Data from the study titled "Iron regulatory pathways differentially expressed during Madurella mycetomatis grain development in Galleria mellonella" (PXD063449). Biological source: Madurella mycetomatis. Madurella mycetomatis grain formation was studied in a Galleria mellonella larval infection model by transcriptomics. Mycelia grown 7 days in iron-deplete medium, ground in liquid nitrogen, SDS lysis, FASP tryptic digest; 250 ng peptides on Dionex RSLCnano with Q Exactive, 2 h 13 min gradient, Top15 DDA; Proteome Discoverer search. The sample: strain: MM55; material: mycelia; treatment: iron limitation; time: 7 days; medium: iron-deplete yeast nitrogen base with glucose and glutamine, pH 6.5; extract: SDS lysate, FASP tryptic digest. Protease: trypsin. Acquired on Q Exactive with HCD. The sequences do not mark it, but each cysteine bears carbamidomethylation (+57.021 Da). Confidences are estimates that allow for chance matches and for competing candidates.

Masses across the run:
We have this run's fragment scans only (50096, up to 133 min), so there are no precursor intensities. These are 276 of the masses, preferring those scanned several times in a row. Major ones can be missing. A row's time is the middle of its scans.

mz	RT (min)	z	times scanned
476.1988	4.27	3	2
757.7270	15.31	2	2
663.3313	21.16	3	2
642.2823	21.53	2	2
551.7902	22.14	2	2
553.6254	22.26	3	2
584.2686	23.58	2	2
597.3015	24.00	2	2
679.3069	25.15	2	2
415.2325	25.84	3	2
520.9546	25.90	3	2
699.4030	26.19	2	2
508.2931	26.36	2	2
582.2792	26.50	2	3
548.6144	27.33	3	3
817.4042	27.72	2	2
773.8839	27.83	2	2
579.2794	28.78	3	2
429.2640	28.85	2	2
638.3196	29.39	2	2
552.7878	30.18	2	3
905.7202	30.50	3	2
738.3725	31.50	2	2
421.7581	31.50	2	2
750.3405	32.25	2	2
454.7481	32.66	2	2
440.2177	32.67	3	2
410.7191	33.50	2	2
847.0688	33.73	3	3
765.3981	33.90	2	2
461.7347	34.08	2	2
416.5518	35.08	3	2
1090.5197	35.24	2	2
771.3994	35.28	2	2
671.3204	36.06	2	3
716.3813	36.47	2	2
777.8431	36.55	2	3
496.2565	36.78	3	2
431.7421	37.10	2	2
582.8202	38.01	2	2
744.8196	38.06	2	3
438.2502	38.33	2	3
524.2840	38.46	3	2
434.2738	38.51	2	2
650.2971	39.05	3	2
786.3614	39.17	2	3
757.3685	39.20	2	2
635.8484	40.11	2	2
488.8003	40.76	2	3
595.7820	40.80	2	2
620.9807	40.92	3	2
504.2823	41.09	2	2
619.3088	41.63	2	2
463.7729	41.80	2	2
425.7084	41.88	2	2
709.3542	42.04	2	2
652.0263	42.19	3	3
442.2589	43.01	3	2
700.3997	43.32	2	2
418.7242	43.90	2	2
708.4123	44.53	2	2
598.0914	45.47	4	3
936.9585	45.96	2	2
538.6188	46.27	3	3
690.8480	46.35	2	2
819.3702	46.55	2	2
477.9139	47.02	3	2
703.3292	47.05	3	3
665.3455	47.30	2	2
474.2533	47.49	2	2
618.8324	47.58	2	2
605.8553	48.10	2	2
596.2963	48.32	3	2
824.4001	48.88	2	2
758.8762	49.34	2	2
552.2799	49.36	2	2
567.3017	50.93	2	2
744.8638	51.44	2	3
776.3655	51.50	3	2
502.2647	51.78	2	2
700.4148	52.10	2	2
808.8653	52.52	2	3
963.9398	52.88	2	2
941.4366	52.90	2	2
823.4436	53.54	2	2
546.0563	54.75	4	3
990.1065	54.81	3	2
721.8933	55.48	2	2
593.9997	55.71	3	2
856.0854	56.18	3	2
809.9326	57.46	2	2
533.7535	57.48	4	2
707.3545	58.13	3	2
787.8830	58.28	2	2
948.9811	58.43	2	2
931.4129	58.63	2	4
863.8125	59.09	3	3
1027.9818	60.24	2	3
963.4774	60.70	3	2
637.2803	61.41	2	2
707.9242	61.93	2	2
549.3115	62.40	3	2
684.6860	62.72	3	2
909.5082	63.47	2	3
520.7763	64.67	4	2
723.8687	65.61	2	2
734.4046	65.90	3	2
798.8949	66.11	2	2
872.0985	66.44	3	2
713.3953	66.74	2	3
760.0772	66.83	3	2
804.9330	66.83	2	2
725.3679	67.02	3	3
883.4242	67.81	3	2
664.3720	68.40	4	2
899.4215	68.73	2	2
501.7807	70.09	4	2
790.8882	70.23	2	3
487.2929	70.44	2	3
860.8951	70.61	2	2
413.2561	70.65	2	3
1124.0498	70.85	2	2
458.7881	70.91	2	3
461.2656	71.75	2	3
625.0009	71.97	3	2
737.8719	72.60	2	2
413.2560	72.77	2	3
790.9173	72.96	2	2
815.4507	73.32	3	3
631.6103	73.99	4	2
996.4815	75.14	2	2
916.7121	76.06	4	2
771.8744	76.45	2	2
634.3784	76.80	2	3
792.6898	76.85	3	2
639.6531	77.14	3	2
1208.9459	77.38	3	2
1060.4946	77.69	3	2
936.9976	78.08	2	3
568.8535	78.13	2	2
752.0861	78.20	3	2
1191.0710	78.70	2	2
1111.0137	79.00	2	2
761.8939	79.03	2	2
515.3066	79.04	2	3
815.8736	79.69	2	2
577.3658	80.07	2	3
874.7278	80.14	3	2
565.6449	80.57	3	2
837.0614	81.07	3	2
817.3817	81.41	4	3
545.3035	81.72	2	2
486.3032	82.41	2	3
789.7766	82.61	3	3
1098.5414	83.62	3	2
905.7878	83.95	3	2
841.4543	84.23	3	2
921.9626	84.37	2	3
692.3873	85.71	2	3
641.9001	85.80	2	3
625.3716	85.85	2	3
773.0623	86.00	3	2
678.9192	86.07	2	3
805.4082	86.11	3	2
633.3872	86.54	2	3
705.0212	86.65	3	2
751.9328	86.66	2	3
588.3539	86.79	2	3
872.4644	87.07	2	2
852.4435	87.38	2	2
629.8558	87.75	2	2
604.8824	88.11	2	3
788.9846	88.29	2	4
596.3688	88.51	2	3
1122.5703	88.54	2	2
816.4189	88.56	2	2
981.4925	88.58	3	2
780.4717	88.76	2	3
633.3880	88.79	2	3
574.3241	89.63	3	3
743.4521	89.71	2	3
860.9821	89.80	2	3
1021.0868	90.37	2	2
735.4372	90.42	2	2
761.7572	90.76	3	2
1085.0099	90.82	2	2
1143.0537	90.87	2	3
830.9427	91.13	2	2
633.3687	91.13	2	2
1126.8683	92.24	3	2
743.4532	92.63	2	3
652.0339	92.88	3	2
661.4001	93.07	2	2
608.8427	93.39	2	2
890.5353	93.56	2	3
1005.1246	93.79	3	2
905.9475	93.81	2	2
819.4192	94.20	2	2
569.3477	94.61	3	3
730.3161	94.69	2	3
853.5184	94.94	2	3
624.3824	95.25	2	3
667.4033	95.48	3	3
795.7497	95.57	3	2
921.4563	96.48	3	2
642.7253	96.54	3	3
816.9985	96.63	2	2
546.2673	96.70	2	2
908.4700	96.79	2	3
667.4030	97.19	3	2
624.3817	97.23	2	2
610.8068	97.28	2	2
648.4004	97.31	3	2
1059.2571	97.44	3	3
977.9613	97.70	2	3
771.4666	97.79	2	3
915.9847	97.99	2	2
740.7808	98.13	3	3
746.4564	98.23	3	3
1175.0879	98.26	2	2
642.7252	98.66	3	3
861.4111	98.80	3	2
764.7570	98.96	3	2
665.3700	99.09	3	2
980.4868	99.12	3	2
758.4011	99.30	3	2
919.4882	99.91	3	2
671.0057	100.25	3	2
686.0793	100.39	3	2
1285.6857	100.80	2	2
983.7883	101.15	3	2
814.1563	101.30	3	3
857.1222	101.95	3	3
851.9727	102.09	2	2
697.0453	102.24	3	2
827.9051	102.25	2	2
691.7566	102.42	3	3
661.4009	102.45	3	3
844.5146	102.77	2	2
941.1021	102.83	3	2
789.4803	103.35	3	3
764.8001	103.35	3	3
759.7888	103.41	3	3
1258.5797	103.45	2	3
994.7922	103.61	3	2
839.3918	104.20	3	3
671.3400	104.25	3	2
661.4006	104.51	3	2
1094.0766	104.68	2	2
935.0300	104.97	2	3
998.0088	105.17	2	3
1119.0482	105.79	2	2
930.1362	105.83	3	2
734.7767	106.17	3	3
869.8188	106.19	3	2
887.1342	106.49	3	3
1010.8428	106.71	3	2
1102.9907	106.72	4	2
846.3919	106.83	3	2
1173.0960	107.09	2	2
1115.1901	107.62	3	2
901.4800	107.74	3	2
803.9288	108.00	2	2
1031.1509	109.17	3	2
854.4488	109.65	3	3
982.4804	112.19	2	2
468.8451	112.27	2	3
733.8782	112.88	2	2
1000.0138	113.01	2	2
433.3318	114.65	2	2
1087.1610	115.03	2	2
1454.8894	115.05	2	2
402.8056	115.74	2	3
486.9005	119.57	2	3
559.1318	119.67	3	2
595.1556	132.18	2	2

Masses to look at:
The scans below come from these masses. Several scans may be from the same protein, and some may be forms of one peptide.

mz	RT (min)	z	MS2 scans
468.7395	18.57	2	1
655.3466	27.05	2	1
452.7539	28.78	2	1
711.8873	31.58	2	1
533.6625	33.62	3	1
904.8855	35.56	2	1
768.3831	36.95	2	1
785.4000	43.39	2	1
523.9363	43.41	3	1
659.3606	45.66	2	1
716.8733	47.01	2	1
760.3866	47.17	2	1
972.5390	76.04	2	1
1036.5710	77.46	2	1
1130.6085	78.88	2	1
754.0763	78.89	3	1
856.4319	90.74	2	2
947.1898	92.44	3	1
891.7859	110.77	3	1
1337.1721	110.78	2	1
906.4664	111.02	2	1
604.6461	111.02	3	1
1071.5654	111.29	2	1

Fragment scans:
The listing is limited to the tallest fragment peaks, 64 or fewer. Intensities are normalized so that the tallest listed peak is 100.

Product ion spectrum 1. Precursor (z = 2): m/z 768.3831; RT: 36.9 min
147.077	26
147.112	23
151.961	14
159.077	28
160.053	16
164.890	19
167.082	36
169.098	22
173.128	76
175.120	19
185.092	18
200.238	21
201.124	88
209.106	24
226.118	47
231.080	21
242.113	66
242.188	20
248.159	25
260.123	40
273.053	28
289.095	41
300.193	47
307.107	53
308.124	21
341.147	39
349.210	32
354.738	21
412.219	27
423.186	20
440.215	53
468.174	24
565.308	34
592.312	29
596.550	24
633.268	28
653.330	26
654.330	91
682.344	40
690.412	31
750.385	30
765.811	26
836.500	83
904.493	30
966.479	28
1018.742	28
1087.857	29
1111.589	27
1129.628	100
Fragment annotation: {"1129.628": "y10", "242.113": "b3-H2O", "440.215": "b5-CH4SO", "260.123": "b3", "682.344": "PQDVLE internal", "341.147": "PQD internal", "565.308": "y10++", "349.210": "y3", "690.412": "y6", "904.493": "y8", "159.077": "b2", "1111.589": "y10-H2O", "248.159": "y2", "147.112": "y1"}
ID: SATM(ox)PQDVLEVTTK (0.99)
From: ATP-dependent RNA helicase eIF4A (MMYC01_208751, A0A175VR56)

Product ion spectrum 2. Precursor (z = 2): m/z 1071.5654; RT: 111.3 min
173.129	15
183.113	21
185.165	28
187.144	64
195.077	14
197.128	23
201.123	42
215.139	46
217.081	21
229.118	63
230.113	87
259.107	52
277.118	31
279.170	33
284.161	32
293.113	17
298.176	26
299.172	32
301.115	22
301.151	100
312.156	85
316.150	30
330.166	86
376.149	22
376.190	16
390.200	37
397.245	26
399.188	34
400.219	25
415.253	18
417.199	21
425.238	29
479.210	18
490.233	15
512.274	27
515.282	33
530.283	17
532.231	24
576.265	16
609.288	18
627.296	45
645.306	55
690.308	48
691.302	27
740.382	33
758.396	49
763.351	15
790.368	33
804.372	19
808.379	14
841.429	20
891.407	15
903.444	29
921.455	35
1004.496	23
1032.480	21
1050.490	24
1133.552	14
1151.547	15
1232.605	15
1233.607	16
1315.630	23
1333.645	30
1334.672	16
Fragment annotation: {"301.151": "TQA internal", "330.166": "b3", "312.156": "b3-H2O", "229.118": "b2", "645.306": "b6", "758.396": "b7", "627.296": "b6-H2O", "201.123": "a2", "921.455": "b8", "279.170": "y2", "740.382": "b7-H2O", "299.172": "QAV internal", "1333.645": "b12-H2O", "316.150": "LSD internal", "425.238": "b4-H2O", "903.444": "b8-H2O", "512.274": "b5-H2O", "400.219": "TQAV internal", "1050.490": "b9", "417.199": "DTLS internal", "1032.480": "b9-H2O", "415.253": "TVTI internal", "479.210": "SDLY internal", "530.283": "b5", "1233.607": "b11-H2O M+1", "1151.547": "b10", "1232.605": "b11-H2O"}
ID: LDTLSDLYETVTITQAVIF (0.99)
From: ATP-dependent RNA helicase eIF4A (MMYC01_208751, A0A175VR56)

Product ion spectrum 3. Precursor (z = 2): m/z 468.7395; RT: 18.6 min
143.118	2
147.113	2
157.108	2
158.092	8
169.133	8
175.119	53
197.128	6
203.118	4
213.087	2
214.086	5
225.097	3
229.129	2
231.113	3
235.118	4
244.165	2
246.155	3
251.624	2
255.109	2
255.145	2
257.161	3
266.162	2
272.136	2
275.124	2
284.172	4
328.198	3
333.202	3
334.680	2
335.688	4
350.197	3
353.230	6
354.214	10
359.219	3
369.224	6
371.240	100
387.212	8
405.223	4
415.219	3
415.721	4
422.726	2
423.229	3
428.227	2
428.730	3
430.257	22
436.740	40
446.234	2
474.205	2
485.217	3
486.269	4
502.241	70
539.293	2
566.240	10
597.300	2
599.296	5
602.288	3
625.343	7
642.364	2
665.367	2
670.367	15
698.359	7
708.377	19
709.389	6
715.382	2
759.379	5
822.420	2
Fragment annotation: {"371.240": "y3", "502.241": "b4-CH4SO", "175.119": "y1", "436.740": "prec-CH4SO++", "566.240": "b4", "354.214": "y3-NH3", "387.212": "b3-CH4SO", "158.092": "y1-NH3", "625.343": "y5-NH3", "698.359": "b6-CH4SO", "353.230": "y3-H2O", "599.296": "b5-CH4SO", "486.269": "y4", "231.113": "b2-CH4SO", "257.161": "y2-NH3", "157.108": "y1-H2O", "642.364": "y5"}
ID: FM(ox)RDPVR (0.95)
From: ATP-dependent RNA helicase eIF4A (MMYC01_208751, A0A175VR56)

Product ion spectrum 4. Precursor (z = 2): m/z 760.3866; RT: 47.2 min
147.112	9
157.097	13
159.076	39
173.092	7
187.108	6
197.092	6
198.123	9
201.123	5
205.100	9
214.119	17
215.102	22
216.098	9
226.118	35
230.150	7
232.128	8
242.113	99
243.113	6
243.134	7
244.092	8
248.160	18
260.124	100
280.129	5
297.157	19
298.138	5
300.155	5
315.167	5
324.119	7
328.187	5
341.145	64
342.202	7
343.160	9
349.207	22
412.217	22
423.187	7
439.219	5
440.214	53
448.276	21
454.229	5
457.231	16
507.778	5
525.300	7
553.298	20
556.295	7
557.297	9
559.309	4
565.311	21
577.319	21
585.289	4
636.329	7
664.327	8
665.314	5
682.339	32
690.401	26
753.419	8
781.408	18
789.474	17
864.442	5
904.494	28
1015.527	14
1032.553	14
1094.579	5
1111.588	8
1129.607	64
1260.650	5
Relative to scan 1, this peptide measures about 15.99 Da lighter. Recurring here: scan 1's b3, y1, y2, y3, y6, y8, y10 and y10++.
Fragment annotation: {"260.124": "b3", "242.113": "b3-H2O", "341.145": "PQD internal", "1129.607": "y10", "440.214": "PQDV internal", "159.076": "b2", "226.118": "PQ internal", "682.339": "PQDVLE internal", "904.494": "y8", "690.401": "y6", "349.207": "y3", "215.102": "DV internal", "565.311": "y10++", "448.276": "y4", "577.319": "y5", "553.298": "PQDVL internal", "248.160": "y2", "789.474": "y7", "457.231": "DVLE internal", "1032.553": "y9", "1015.527": "y9-NH3", "147.112": "y1", "343.160": "QDV internal", "216.098": "QD-CO internal", "198.123": "PQ-CO internal", "244.092": "QD internal", "232.128": "a3", "1111.588": "y10-H2O", "173.092": "AT internal", "243.134": "LE internal", "342.202": "VLE internal", "230.150": "y2-H2O", "187.108": "DV-CO internal", "1260.650": "y11", "507.778": "y9-H2O++", "201.123": "VT internal", "328.187": "DVL internal", "559.309": "y5-H2O"}
ID: SATMPQDVLEVTTK (0.99)
From: ATP-dependent RNA helicase eIF4A (MMYC01_208751, A0A175VR56)

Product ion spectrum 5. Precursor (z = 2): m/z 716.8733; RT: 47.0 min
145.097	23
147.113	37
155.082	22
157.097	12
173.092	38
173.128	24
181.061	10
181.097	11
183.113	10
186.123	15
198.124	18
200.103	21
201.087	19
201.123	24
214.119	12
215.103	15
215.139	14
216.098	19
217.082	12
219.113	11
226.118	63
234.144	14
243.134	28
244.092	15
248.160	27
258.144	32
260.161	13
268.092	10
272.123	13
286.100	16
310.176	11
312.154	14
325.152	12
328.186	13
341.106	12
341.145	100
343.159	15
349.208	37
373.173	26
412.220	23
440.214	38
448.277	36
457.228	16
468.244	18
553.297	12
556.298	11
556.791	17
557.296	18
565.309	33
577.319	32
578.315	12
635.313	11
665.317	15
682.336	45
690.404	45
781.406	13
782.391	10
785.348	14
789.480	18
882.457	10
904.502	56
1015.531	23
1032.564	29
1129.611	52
Against scan 4, the neutral mass is about 87.03 Da lighter. Shared peaks include that scan's y4, y5, y6, y7, y8, y9, y10 and y10++. Shifted by that mass: scan 4's b3 to 173.092 (b2 here).
Fragment annotation: {"341.145": "PQD internal", "904.502": "y8", "1129.611": "y10", "682.336": "PQDVLE internal", "690.404": "y6", "440.214": "PQDV internal", "173.092": "b2", "147.113": "y1", "349.208": "y3", "448.277": "y4", "565.309": "y10++", "577.319": "y5", "1032.564": "y9", "248.160": "y2", "145.097": "a2", "1015.531": "y9-NH3", "155.082": "b2-H2O", "789.480": "y7", "557.296": "y10-NH3++ M+1", "556.791": "y10-NH3++", "457.228": "DVLE internal", "343.159": "QDV internal", "328.186": "DVL internal", "553.297": "PQDVL internal", "556.298": "y10-H2O++"}
ID: ATMPQDVLEVTTK (0.99)
From: ATP-dependent RNA helicase eIF4A (MMYC01_208751, A0A175VR56)

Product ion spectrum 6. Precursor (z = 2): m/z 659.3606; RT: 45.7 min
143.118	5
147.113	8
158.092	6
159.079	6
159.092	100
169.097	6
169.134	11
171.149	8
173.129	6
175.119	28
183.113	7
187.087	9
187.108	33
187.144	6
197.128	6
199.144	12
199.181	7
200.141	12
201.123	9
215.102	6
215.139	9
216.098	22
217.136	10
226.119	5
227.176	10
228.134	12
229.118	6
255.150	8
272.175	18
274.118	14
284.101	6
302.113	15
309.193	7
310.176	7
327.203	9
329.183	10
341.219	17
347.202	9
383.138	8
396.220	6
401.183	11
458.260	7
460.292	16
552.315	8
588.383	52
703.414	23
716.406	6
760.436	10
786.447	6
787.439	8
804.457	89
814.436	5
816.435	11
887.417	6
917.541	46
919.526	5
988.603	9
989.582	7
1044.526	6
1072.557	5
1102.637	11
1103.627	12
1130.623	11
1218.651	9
Fragment annotation: {"159.092": "imm. W", "804.457": "y7", "588.383": "y5", "917.541": "y8", "187.108": "a2", "175.119": "y1", "703.414": "y6", "460.292": "y4", "302.113": "DW internal", "274.118": "DW-CO internal", "1103.627": "y9", "401.183": "b3", "347.202": "y3", "1218.651": "y10", "215.139": "LT internal", "787.439": "y7-NH3", "552.315": "y9++", "458.260": "LTDK internal", "197.128": "LT-H2O internal", "158.092": "y1-NH3", "187.144": "LT-CO internal", "786.447": "y7-H2O", "215.102": "b2", "1072.557": "b9"}
ID: VDWLTDKLTAR (0.99)
From: ATP-dependent RNA helicase eIF4A (MMYC01_208751, A0A175VR56)

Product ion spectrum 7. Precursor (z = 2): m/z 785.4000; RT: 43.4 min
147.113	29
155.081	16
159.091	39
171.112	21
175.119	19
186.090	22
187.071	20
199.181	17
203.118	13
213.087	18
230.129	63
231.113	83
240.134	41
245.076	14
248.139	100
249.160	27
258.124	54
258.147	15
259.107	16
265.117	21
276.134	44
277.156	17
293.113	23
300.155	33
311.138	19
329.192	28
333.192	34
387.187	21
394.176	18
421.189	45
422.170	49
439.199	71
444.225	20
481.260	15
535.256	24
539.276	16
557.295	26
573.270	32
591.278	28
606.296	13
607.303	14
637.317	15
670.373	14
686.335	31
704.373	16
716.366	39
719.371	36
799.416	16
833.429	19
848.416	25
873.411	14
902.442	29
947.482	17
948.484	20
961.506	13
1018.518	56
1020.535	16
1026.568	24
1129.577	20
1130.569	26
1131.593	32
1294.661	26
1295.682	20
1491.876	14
Fragment annotation: {"248.139": "a2", "439.199": "b3", "1018.518": "y8", "258.124": "b2-H2O", "422.170": "b3-NH3", "421.189": "b3-H2O", "276.134": "b2", "240.134": "EK-H2O internal", "159.091": "imm. W", "719.371": "y5", "333.192": "y2", "300.155": "AVE internal", "573.270": "y4-H2O", "1131.593": "y9", "147.113": "y1", "591.278": "y4", "249.160": "YI-CO internal", "557.295": "y9-H2O++", "1294.661": "y10", "848.416": "y6", "535.256": "b4-NH3", "387.187": "EKE internal", "171.112": "AV internal", "948.484": "y7 M+1", "444.225": "y3-H2O", "311.138": "FY internal", "947.482": "y7", "277.156": "YI internal", "704.373": "b6-H2O", "259.107": "b2-NH3", "481.260": "b8-H2O++", "258.147": "EK internal", "961.506": "b8-H2O", "606.296": "b5-NH3"}
ID: QFYIAVEKEEWK (0.99)
From: ATP-dependent RNA helicase eIF4A (MMYC01_208751, A0A175VR56)

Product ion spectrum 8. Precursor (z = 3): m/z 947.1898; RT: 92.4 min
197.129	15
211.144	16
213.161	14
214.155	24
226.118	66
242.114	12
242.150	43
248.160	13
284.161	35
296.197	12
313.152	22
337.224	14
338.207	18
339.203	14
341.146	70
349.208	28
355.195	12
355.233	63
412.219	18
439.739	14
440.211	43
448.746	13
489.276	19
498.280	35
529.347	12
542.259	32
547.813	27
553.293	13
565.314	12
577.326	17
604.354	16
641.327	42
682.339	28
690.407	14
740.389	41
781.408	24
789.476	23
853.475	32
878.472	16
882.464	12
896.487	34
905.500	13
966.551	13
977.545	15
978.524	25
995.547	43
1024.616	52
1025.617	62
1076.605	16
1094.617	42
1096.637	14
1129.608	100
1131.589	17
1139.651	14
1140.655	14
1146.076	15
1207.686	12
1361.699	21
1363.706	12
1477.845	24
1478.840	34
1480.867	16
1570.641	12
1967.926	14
Relative to scan 4, the neutral mass is about 1319.79 Da heavier. Recurring here: scan 4's y2, y3, y5, y6, y7, y10 and y10++. Moved by the same mass: scan 4's b2 to 1478.840 (b14 here).
Fragment annotation: {"1129.608": "y10", "341.146": "PQD internal", "355.233": "b3", "995.547": "b9", "440.211": "PQDV internal", "242.150": "b2", "1094.617": "b10", "641.327": "PQSTQV internal", "896.487": "b8", "1478.840": "b14", "542.259": "PQSTQ internal", "682.339": "PQDVLE internal", "349.208": "y3", "978.524": "b9-NH3", "214.155": "a2", "789.476": "y7", "313.152": "PQS internal", "1361.699": "y12", "338.207": "b3-NH3", "577.326": "y5", "878.472": "b8-H2O", "1076.605": "b10-H2O", "977.545": "b9-H2O", "337.224": "b3-H2O", "339.203": "LPQ internal", "690.407": "y6", "248.160": "y2", "1207.686": "b11", "565.314": "y10++"}
ID: QLLPQSTQVVLLSATMPQDVLEVTTK (0.99)
From: ATP-dependent RNA helicase eIF4A (MMYC01_208751, A0A175VR56)

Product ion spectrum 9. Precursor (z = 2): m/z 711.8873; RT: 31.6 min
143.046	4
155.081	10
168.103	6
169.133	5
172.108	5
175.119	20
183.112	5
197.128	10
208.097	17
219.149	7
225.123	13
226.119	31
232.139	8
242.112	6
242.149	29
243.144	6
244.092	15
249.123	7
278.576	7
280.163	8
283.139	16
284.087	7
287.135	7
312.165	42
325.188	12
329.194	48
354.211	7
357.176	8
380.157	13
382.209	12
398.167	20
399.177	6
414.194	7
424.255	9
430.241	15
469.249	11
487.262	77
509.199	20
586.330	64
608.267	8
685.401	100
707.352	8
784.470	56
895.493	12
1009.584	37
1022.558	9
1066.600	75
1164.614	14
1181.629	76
Fragment annotation: {"685.401": "y7", "487.262": "y5", "1181.629": "y12", "1066.600": "y11", "586.330": "y6", "784.470": "y8", "329.194": "y3", "312.165": "y3-NH3", "1009.584": "y10", "226.119": "PQ internal", "242.149": "b2", "398.167": "QDGP internal", "175.119": "y1", "283.139": "GPQ internal", "244.092": "QD internal", "430.241": "y4", "225.123": "b2-NH3", "895.493": "y9-NH3", "325.188": "PQV internal", "382.209": "GPQV internal", "469.249": "y5-H2O", "155.081": "GP internal", "424.255": "PQVV internal", "357.176": "b3", "232.139": "y2", "414.194": "b4"}
ID: LQDGPQVVVGTPGR (0.99)
From: ATP-dependent RNA helicase eIF4A (MMYC01_208751, A0A175VR56)

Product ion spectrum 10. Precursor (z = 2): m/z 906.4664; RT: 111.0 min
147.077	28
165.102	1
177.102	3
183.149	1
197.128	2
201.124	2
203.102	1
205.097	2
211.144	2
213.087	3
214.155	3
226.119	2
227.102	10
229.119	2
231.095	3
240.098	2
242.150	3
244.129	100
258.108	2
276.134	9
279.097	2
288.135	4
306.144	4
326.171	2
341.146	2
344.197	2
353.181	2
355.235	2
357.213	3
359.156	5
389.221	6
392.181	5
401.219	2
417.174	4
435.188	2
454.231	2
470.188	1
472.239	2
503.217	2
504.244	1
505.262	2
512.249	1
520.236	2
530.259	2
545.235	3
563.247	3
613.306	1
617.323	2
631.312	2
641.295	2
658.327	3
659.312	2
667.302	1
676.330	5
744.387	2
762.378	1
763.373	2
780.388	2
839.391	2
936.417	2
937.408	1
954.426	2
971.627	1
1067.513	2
Fragment annotation: {"244.129": "y2", "147.077": "y1", "227.102": "y2-NH3", "276.134": "FQ internal", "389.221": "IFQ internal", "359.156": "TEQ internal", "676.330": "b6", "392.181": "IYD internal", "288.135": "b3-H2O", "417.174": "b4-H2O", "306.144": "b3", "545.235": "b5-H2O", "242.150": "QI internal", "177.102": "a2", "214.155": "QI-CO internal", "658.327": "b6-H2O", "357.213": "y3", "563.247": "b5", "520.236": "QIYD internal", "936.417": "b8-H2O", "1067.513": "b9", "229.119": "DI internal", "258.108": "EQ internal", "341.146": "TEQ-H2O internal", "659.312": "b6-NH3", "240.098": "EQ-H2O internal", "954.426": "b8", "472.239": "TEQI internal", "435.188": "b4", "211.144": "LP internal", "226.119": "y2-H2O", "839.391": "b7", "205.097": "b2", "201.124": "DI-CO internal", "279.097": "YD internal", "355.235": "QLL internal", "504.244": "DIFQ internal", "183.149": "LP-CO internal"}
ID: GFTEQIYDIFQLLPQ (0.99)
From: ATP-dependent RNA helicase eIF4A (MMYC01_208751, A0A175VR56)

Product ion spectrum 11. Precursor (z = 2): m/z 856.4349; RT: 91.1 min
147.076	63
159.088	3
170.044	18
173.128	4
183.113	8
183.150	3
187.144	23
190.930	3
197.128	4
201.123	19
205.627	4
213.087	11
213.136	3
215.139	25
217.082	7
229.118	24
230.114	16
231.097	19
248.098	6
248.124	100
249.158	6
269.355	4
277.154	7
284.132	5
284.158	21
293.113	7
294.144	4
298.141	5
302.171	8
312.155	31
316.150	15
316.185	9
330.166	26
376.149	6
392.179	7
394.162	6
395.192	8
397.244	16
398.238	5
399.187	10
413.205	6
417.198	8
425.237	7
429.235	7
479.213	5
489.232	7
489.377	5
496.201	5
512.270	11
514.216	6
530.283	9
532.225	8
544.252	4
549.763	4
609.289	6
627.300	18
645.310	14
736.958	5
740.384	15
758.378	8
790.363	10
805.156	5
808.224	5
Relative to scan 2, this peptide measures about 430.26 Da lighter. Recurring here: that scan's b2, b3, b5 and b6.
Fragment annotation: {"248.124": "y2", "147.076": "y1", "312.155": "b3-H2O", "330.166": "b3", "215.139": "TL internal", "229.118": "b2", "187.144": "TL-CO internal", "201.123": "a2", "231.097": "y2-NH3", "627.300": "b6-H2O", "230.114": "y2-H2O", "740.384": "b7-H2O", "316.150": "LSD internal", "645.310": "b6", "512.270": "b5-H2O", "530.283": "b5", "316.185": "TIT internal", "417.198": "DTLS internal", "302.171": "a3", "277.154": "LY internal", "425.237": "b4-H2O", "429.235": "LSDL internal", "392.179": "DLY internal", "293.113": "YE internal", "217.082": "DT internal", "249.158": "LY-CO internal", "376.149": "YET-H2O internal", "394.162": "YET internal", "479.213": "SDLY internal", "298.141": "LSD-H2O internal", "197.128": "TL-H2O internal"}
ID: LDTLSDLYETVTITQ (0.90)
From: ATP-dependent RNA helicase eIF4A (MMYC01_208751, A0A175VR56)

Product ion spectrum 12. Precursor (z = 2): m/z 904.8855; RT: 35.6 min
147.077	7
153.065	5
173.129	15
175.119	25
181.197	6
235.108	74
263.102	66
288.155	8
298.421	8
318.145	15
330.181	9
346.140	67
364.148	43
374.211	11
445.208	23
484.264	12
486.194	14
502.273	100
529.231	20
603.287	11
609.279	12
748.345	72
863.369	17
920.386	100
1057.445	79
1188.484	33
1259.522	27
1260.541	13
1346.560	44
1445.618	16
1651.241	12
Fragment annotation: {"920.386": "y8", "502.273": "y4", "1057.445": "y9", "235.108": "a2", "748.345": "y6", "346.140": "b3-H2O", "263.102": "b2", "1346.560": "y12", "364.148": "b3", "1188.484": "y10", "1259.522": "y11", "175.119": "y1", "445.208": "b4-H2O", "529.231": "y9++", "863.369": "y7", "1445.618": "y13", "484.264": "y4-H2O", "603.287": "b6-H2O", "374.211": "y3", "288.155": "TVS internal"}
ID: DFTVSAMHGDMDQAQR (0.99)
From: ATP-dependent RNA helicase eIF4A (MMYC01_208751, A0A175VR56)

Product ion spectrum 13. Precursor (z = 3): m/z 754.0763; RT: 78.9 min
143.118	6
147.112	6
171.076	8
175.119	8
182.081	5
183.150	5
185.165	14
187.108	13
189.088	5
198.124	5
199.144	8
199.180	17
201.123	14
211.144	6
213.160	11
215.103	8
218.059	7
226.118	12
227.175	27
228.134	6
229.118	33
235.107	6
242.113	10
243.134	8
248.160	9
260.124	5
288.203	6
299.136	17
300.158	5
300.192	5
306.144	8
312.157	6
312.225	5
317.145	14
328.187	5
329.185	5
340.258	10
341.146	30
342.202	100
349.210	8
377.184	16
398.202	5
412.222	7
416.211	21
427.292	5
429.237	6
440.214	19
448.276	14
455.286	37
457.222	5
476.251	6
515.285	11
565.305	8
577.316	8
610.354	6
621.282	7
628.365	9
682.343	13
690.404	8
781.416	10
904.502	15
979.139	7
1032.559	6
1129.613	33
Relative to scan 8, the neutral mass is about 579.34 Da lighter. Shared peaks include scan 8's y2, y3, y5, y6, y10 and y10++. Moved by the same mass: that scan's b8 to 317.145 (b3 here), b9 to 416.211 (b4 here), b10 to 515.285 (b5 here).
Fragment annotation: {"342.202": "VLE internal", "1129.613": "y10", "341.146": "PQD internal", "416.211": "b4", "440.214": "PQDV internal", "299.136": "b3-H2O", "904.502": "y8", "448.276": "y4", "317.145": "b3", "682.343": "PQDVLE internal", "515.285": "b5", "242.113": "SAT-H2O internal", "628.365": "b6", "248.160": "y2", "690.404": "y6", "577.316": "y5", "565.305": "y10++", "171.076": "b2-H2O", "349.210": "y3", "1032.559": "y9", "610.354": "b6-H2O", "147.112": "y1", "328.187": "DVL internal", "312.225": "VVL internal", "189.088": "b2", "398.202": "b4-H2O", "260.124": "SAT internal"}
ID: STQVVLLSATMPQDVLEVTTK (0.99)
From: ATP-dependent RNA helicase eIF4A (MMYC01_208751, A0A175VR56)

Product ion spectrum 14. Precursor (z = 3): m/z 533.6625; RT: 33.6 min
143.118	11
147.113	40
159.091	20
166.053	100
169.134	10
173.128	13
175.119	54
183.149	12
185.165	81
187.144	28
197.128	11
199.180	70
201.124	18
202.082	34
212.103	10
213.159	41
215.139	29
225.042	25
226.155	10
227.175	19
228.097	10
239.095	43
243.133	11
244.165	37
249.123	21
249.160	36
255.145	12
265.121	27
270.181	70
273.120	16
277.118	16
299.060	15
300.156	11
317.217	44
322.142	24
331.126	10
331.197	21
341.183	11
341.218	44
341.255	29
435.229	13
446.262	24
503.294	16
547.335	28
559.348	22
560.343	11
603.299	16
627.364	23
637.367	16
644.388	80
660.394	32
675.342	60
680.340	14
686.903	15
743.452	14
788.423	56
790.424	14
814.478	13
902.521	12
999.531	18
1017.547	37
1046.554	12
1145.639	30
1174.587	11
Fragment annotation: {"199.180": "a2", "317.217": "y3", "147.113": "y1", "1017.547": "y9", "660.394": "y6", "1145.639": "y10", "341.255": "LVK internal", "446.262": "y4", "559.348": "y5", "227.175": "b2", "999.531": "y9-H2O", "637.367": "y11++", "686.903": "y12++", "743.452": "y13++", "902.521": "y8", "300.156": "LEG internal"}
ID: ILVKKDELTLEGIK (0.99)
From: ATP-dependent RNA helicase eIF4A (MMYC01_208751, A0A175VR56)

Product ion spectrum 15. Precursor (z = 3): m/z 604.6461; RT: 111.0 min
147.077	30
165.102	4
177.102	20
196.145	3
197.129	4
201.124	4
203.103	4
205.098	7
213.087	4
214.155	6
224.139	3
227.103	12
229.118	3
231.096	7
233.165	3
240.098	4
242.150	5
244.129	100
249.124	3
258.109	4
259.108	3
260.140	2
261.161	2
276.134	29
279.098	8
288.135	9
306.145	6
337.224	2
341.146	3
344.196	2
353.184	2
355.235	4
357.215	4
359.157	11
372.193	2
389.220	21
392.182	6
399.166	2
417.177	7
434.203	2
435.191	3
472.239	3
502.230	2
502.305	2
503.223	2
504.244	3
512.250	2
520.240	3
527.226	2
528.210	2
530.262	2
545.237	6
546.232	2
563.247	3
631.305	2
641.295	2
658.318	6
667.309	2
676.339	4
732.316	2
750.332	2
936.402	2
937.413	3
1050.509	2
The same neutral mass as scan 10, in a different charge state and at about the same time. The peaks in common include scan 10's b2, b3, b4, b5, y1, y2 and y3.
Fragment annotation: {"244.129": "y2", "147.077": "y1", "276.134": "FQ internal", "389.220": "IFQ internal", "177.102": "a2", "227.103": "y2-NH3", "359.157": "TEQ internal", "288.135": "b3-H2O", "279.098": "YD internal", "205.098": "b2", "417.177": "b4-H2O", "231.096": "TE internal", "214.155": "QI-CO internal", "658.318": "b6-H2O", "306.145": "b3", "545.237": "b5-H2O", "392.182": "IYD internal", "242.150": "QI internal", "258.109": "EQ internal", "240.098": "EQ-H2O internal", "355.235": "QLL internal", "213.087": "TE-H2O internal", "357.215": "y3", "201.124": "DI-CO internal", "203.103": "TE-CO internal", "563.247": "b5", "504.244": "DIFQ internal", "472.239": "TEQI internal", "233.165": "IF-CO internal", "520.240": "QIYD internal", "341.146": "TEQ-H2O internal", "249.124": "FT internal", "229.118": "DI internal", "435.191": "b4", "502.305": "IFQL internal", "261.161": "IF internal", "936.402": "b8-H2O"}
ID: GFTEQIYDIFQLLPQ (0.99)
From: ATP-dependent RNA helicase eIF4A (MMYC01_208751, A0A175VR56)

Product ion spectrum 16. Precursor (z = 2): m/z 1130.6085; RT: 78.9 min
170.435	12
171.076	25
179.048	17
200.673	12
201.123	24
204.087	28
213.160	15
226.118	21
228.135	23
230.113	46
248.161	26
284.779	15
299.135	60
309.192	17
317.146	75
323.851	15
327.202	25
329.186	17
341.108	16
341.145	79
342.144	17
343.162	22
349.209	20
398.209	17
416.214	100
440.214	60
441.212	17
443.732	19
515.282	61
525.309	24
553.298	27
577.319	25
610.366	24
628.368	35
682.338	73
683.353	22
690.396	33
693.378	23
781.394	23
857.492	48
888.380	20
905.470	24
The same neutral mass as scan 13, in a different charge state and at about the same time. Shared peaks include scan 13's b3, b4, b5, b6, y2, y3 and y5.
Fragment annotation: {"416.214": "b4", "341.145": "PQD internal", "317.146": "b3", "682.338": "PQDVLE internal", "515.282": "b5", "440.214": "PQDV internal", "299.135": "b3-H2O", "628.368": "b6", "553.298": "PQDVL internal", "248.161": "y2", "171.076": "b2-H2O", "577.319": "y5", "327.202": "QVV internal", "343.162": "QDV internal", "349.209": "y3"}
ID: STQVVLLSATMPQDVLEVTTK (0.90)
From: ATP-dependent RNA helicase eIF4A (MMYC01_208751, A0A175VR56)

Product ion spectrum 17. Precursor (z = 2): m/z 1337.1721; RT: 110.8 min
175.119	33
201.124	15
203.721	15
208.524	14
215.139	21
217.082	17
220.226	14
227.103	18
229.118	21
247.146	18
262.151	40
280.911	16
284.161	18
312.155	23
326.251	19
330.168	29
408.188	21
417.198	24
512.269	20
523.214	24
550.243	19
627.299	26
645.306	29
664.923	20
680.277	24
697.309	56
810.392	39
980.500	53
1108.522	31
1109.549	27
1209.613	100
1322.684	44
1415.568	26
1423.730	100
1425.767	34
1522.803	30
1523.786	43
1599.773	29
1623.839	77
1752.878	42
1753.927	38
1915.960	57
Against scan 2, this peptide measures about 531.21 Da heavier. Recurring here: scan 2's b2, b3 and b6. Moved by the same mass: scan 2's y2 to 810.392 (y6 here).
Fragment annotation: {"1209.613": "y10", "1423.730": "y12", "1623.839": "y14", "1915.960": "y16", "697.309": "y5", "980.500": "y8", "1322.684": "y11", "1752.878": "y15", "810.392": "y6", "175.119": "y1", "1522.803": "y13", "330.168": "b3", "645.306": "b6", "627.299": "b6-H2O", "680.277": "y5-NH3", "417.198": "DTLS internal", "312.155": "b3-H2O", "229.118": "b2", "215.139": "TL internal", "512.269": "b5-H2O", "550.243": "y4", "217.082": "DT internal", "201.124": "a2"}
ID: LDTLSDLYETVTITQAVIFCNTR (0.99)
From: ATP-dependent RNA helicase eIF4A (MMYC01_208751, A0A175VR56)

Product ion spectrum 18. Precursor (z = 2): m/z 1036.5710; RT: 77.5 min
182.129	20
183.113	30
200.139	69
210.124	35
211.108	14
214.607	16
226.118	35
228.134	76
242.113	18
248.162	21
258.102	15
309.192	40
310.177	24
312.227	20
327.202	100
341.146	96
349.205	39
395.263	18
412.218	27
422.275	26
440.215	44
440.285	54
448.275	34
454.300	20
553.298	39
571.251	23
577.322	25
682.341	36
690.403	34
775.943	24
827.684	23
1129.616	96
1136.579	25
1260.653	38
Against scan 16, the neutral mass is about 188.08 Da lighter. The peaks in common include that scan's y2, y3 and y5. Shifted by that mass: that scan's b4 to 228.134 (b2 here), b5 to 327.202 (b3 here), b6 to 440.285 (b4 here).
Fragment annotation: {"327.202": "b3", "1129.616": "y10", "341.146": "PQD internal", "228.134": "b2", "200.139": "a2", "440.285": "b4", "440.215": "PQDV internal", "309.192": "b3-H2O", "553.298": "PQDVL internal", "349.205": "y3", "1260.653": "y11", "682.341": "PQDVLE internal", "226.118": "PQ internal", "210.124": "b2-H2O", "448.275": "y4", "690.403": "y6", "422.275": "b4-H2O", "577.322": "y5", "310.177": "b3-NH3", "248.162": "y2", "312.227": "VVL internal", "211.108": "b2-NH3"}
ID: QVVLLSATMPQDVLEVTTK (0.99)
From: ATP-dependent RNA helicase eIF4A (MMYC01_208751, A0A175VR56)

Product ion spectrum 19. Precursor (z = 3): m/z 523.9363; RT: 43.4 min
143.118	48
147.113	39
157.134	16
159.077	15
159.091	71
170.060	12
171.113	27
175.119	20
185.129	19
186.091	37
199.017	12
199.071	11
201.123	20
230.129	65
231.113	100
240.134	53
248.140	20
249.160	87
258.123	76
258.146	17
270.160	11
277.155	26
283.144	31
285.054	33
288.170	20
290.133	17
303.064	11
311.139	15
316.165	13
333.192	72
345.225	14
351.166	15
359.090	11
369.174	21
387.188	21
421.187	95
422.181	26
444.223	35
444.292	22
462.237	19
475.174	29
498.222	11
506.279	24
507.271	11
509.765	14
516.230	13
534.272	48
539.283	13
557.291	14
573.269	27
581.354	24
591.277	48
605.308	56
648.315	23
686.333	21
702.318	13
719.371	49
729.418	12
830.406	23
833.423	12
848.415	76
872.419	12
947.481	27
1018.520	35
The same neutral mass as scan 7, at another charge and at about the same time. Recurring here: that scan's y1, y2, y4, y5, y6, y7 and y8.
Fragment annotation: {"421.187": "b3-H2O", "249.160": "YI-CO internal", "258.123": "b2-H2O", "848.415": "y6", "333.192": "y2", "159.091": "imm. W", "605.308": "b5-H2O", "240.134": "EK-H2O internal", "719.371": "y5", "591.277": "y4", "534.272": "b4-H2O", "143.118": "AV-CO internal", "147.113": "y1", "444.223": "y3-H2O", "1018.520": "y8", "283.144": "FY-CO internal", "573.269": "y4-H2O", "947.481": "y7", "171.113": "AV internal", "277.155": "YI internal", "830.406": "y6-H2O", "369.174": "EKE-H2O internal", "387.188": "EKE internal", "248.140": "a2", "185.129": "IA internal", "462.237": "y3", "258.146": "EK internal", "157.134": "IA-CO internal", "311.139": "FY internal", "509.765": "y8++", "316.165": "y2-NH3", "516.230": "EKEE internal", "833.423": "b7-H2O"}
ID: QFYIAVEKEEWK (0.99)
From: ATP-dependent RNA helicase eIF4A (MMYC01_208751, A0A175VR56)

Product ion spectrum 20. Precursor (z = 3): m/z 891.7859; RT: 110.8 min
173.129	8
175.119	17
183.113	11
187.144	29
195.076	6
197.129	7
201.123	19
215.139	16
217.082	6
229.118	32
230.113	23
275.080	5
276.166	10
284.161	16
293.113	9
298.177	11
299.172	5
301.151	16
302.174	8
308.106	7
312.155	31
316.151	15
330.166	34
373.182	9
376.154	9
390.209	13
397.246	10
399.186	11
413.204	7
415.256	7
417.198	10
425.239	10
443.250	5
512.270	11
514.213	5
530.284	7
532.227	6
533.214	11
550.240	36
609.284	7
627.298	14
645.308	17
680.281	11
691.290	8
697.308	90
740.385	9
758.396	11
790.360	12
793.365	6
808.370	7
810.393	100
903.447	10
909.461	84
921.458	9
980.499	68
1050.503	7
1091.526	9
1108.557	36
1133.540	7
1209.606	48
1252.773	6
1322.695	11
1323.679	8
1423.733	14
Same neutral mass as scan 17, in a different charge state and at about the same time. The peaks in common include scan 17's y1, y4, y5, y6, y8, y10, y11 and y12.
Fragment annotation: {"810.393": "y6", "697.308": "y5", "909.461": "y7", "980.499": "y8", "1209.606": "y10", "550.240": "y4", "1108.557": "y9", "330.166": "b3", "229.118": "b2", "312.155": "b3-H2O", "187.144": "TL-CO internal", "230.113": "TQ internal", "201.123": "a2", "175.119": "y1", "645.308": "b6", "215.139": "TL internal", "301.151": "TQA internal", "316.151": "LSD internal", "627.298": "b6-H2O", "1423.733": "y12", "390.209": "y3", "1322.695": "y11", "680.281": "y5-NH3", "533.214": "y4-NH3", "758.396": "b7", "512.270": "b5-H2O", "276.166": "y2", "425.239": "b4-H2O", "417.198": "DTLS internal", "903.447": "b8-H2O", "373.182": "y3-NH3", "1091.526": "y9-NH3", "921.458": "b8", "293.113": "YE internal", "740.385": "b7-H2O", "302.174": "a3", "1133.540": "b10-H2O", "308.106": "FC internal", "415.256": "a4", "1050.503": "b9", "197.129": "TL-H2O internal", "530.284": "b5", "217.082": "DT internal", "793.365": "y6-NH3", "532.227": "y4-H2O", "443.250": "b4", "299.172": "QAV internal", "275.080": "CN internal"}
ID: LDTLSDLYETVTITQAVIFCNTR (0.99)
From: ATP-dependent RNA helicase eIF4A (MMYC01_208751, A0A175VR56)

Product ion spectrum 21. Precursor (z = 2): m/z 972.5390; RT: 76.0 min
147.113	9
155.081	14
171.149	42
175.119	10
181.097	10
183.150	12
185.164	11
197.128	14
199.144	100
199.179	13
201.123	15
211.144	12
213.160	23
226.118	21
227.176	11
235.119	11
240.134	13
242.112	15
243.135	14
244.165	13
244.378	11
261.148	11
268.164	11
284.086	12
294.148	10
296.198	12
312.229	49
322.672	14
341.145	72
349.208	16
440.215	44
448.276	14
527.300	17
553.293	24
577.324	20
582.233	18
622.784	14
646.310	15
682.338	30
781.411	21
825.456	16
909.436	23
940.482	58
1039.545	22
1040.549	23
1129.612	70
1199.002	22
Compared with scan 18, this peptide measures about 128.06 Da lighter. The peaks in common include that scan's y3, y4, y5 and y10. Moved by the same mass: that scan's b3 to 199.144 (b2 here), b4 to 312.229 (b3 here).
Fragment annotation: {"199.144": "b2", "341.145": "PQD internal", "1129.612": "y10", "312.229": "b3", "440.215": "PQDV internal", "171.149": "a2", "682.338": "PQDVLE internal", "577.324": "y5", "349.208": "y3", "448.276": "y4", "147.113": "y1"}
ID: VVLLSATMPQDVLEVTTK (0.90)
From: ATP-dependent RNA helicase eIF4A (MMYC01_208751, A0A175VR56)

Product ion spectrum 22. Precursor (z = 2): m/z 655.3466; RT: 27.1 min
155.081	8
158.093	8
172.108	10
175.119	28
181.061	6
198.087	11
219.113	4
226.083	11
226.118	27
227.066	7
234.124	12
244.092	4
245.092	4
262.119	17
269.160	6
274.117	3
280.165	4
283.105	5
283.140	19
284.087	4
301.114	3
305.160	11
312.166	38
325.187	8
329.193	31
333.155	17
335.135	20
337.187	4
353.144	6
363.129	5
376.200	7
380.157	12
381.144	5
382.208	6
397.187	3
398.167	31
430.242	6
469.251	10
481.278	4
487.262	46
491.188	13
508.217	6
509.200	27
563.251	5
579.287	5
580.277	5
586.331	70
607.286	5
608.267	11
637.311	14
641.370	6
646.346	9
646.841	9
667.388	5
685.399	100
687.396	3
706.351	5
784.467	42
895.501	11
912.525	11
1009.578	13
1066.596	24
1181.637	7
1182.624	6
Compared with scan 9, this peptide measures about 113.08 Da lighter. The peaks in common include that scan's y4, y5, y6, y7, y8, y10, y11 and y12. Moved by the same mass: scan 9's b3 to 244.092 (b2 here), b4 to 301.114 (b3 here).
Fragment annotation: {"685.399": "y7", "586.331": "y6", "487.262": "y5", "784.467": "y8", "312.166": "y3-NH3", "329.193": "y3", "398.167": "b4", "175.119": "y1", "509.200": "b5-NH3", "226.118": "PQ internal", "1066.596": "y11", "283.140": "GPQ internal", "1009.578": "y10", "380.157": "b4-H2O", "608.267": "b6-NH3", "226.083": "b2-H2O", "895.501": "y9-NH3", "912.525": "y9", "469.251": "y5-H2O", "646.346": "prec-H2O++", "155.081": "GP internal", "325.187": "PQV internal", "158.093": "y1-NH3", "227.066": "b2-NH3", "1181.637": "y12", "430.242": "y4", "508.217": "b5-H2O", "382.208": "GPQV internal", "706.351": "b7-H2O", "607.286": "b6-H2O", "667.388": "y7-H2O", "381.144": "b4-NH3", "283.105": "b3-H2O", "244.092": "b2", "284.087": "b3-NH3", "301.114": "b3"}
ID: QDGPQVVVGTPGR (0.99)
From: ATP-dependent RNA helicase eIF4A (MMYC01_208751, A0A175VR56)

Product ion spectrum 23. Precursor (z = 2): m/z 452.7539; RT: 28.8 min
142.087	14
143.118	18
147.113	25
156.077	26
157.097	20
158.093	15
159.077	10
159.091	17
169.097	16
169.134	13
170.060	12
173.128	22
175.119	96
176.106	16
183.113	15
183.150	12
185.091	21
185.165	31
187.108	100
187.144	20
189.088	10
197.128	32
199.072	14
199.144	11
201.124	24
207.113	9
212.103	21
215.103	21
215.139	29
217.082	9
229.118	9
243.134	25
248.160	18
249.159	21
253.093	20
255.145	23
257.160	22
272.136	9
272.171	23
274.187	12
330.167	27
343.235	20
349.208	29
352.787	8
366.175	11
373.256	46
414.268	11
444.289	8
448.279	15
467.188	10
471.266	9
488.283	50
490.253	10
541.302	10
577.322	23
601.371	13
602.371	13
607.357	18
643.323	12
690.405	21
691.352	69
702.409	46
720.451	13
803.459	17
Against scan 5, the neutral mass is about 528.24 Da lighter. The peaks in common include that scan's y1, y2, y3, y4, y5 and y6.
Fragment annotation: {"187.108": "a2", "349.208": "y3", "147.113": "y1", "577.322": "y5", "215.103": "b2", "690.405": "y6", "248.160": "y2", "448.279": "y4"}
ID: DVLEVTTK (0.90)
From: ATP-dependent RNA helicase eIF4A (MMYC01_208751, A0A175VR56)

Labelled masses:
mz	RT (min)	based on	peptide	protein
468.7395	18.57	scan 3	FM(ox)RDPVR	ATP-dependent RNA helicase eIF4A (A0A175VR56)
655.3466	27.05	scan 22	QDGPQVVVGTPGR	ATP-dependent RNA helicase eIF4A (A0A175VR56)
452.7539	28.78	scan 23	DVLEVTTK	ATP-dependent RNA helicase eIF4A (A0A175VR56)
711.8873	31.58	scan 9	LQDGPQVVVGTPGR	ATP-dependent RNA helicase eIF4A (A0A175VR56)
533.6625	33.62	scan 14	ILVKKDELTLEGIK	ATP-dependent RNA helicase eIF4A (A0A175VR56)
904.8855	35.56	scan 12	DFTVSAMHGDMDQAQR	ATP-dependent RNA helicase eIF4A (A0A175VR56)
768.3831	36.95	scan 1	SATM(ox)PQDVLEVTTK	ATP-dependent RNA helicase eIF4A (A0A175VR56)
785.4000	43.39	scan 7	QFYIAVEKEEWK	ATP-dependent RNA helicase eIF4A (A0A175VR56)
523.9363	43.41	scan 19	QFYIAVEKEEWK	ATP-dependent RNA helicase eIF4A (A0A175VR56)
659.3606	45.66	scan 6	VDWLTDKLTAR	ATP-dependent RNA helicase eIF4A (A0A175VR56)
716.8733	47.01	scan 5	ATMPQDVLEVTTK	ATP-dependent RNA helicase eIF4A (A0A175VR56)
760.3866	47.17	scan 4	SATMPQDVLEVTTK	ATP-dependent RNA helicase eIF4A (A0A175VR56)
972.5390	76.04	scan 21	VVLLSATMPQDVLEVTTK	ATP-dependent RNA helicase eIF4A (A0A175VR56)
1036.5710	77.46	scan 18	QVVLLSATMPQDVLEVTTK	ATP-dependent RNA helicase eIF4A (A0A175VR56)
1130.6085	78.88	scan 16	STQVVLLSATMPQDVLEVTTK	ATP-dependent RNA helicase eIF4A (A0A175VR56)
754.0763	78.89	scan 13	STQVVLLSATMPQDVLEVTTK	ATP-dependent RNA helicase eIF4A (A0A175VR56)
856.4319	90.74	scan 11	LDTLSDLYETVTITQ	ATP-dependent RNA helicase eIF4A (A0A175VR56)
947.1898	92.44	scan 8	QLLPQSTQVVLLSATMPQDVLEVTTK	ATP-dependent RNA helicase eIF4A (A0A175VR56)
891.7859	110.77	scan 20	LDTLSDLYETVTITQAVIFCNTR	ATP-dependent RNA helicase eIF4A (A0A175VR56)
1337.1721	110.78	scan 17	LDTLSDLYETVTITQAVIFCNTR	ATP-dependent RNA helicase eIF4A (A0A175VR56)
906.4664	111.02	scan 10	GFTEQIYDIFQLLPQ	ATP-dependent RNA helicase eIF4A (A0A175VR56)
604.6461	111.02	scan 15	GFTEQIYDIFQLLPQ	ATP-dependent RNA helicase eIF4A (A0A175VR56)
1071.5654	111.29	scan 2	LDTLSDLYETVTITQAVIF	ATP-dependent RNA helicase eIF4A (A0A175VR56)

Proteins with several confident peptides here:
- Scans 1, 2, 3, 4, 5, 6, 7, 8, 9, 10, 11, 12, 13, 14, 15, 16, 17, 18, 19, 20, 21, 22 and 23: 18 peptides of ATP-dependent RNA helicase eIF4A (MMYC01_208751, A0A175VR56). These scans cover residues 139-152, 182-273 and 276-302 of its 397 residues.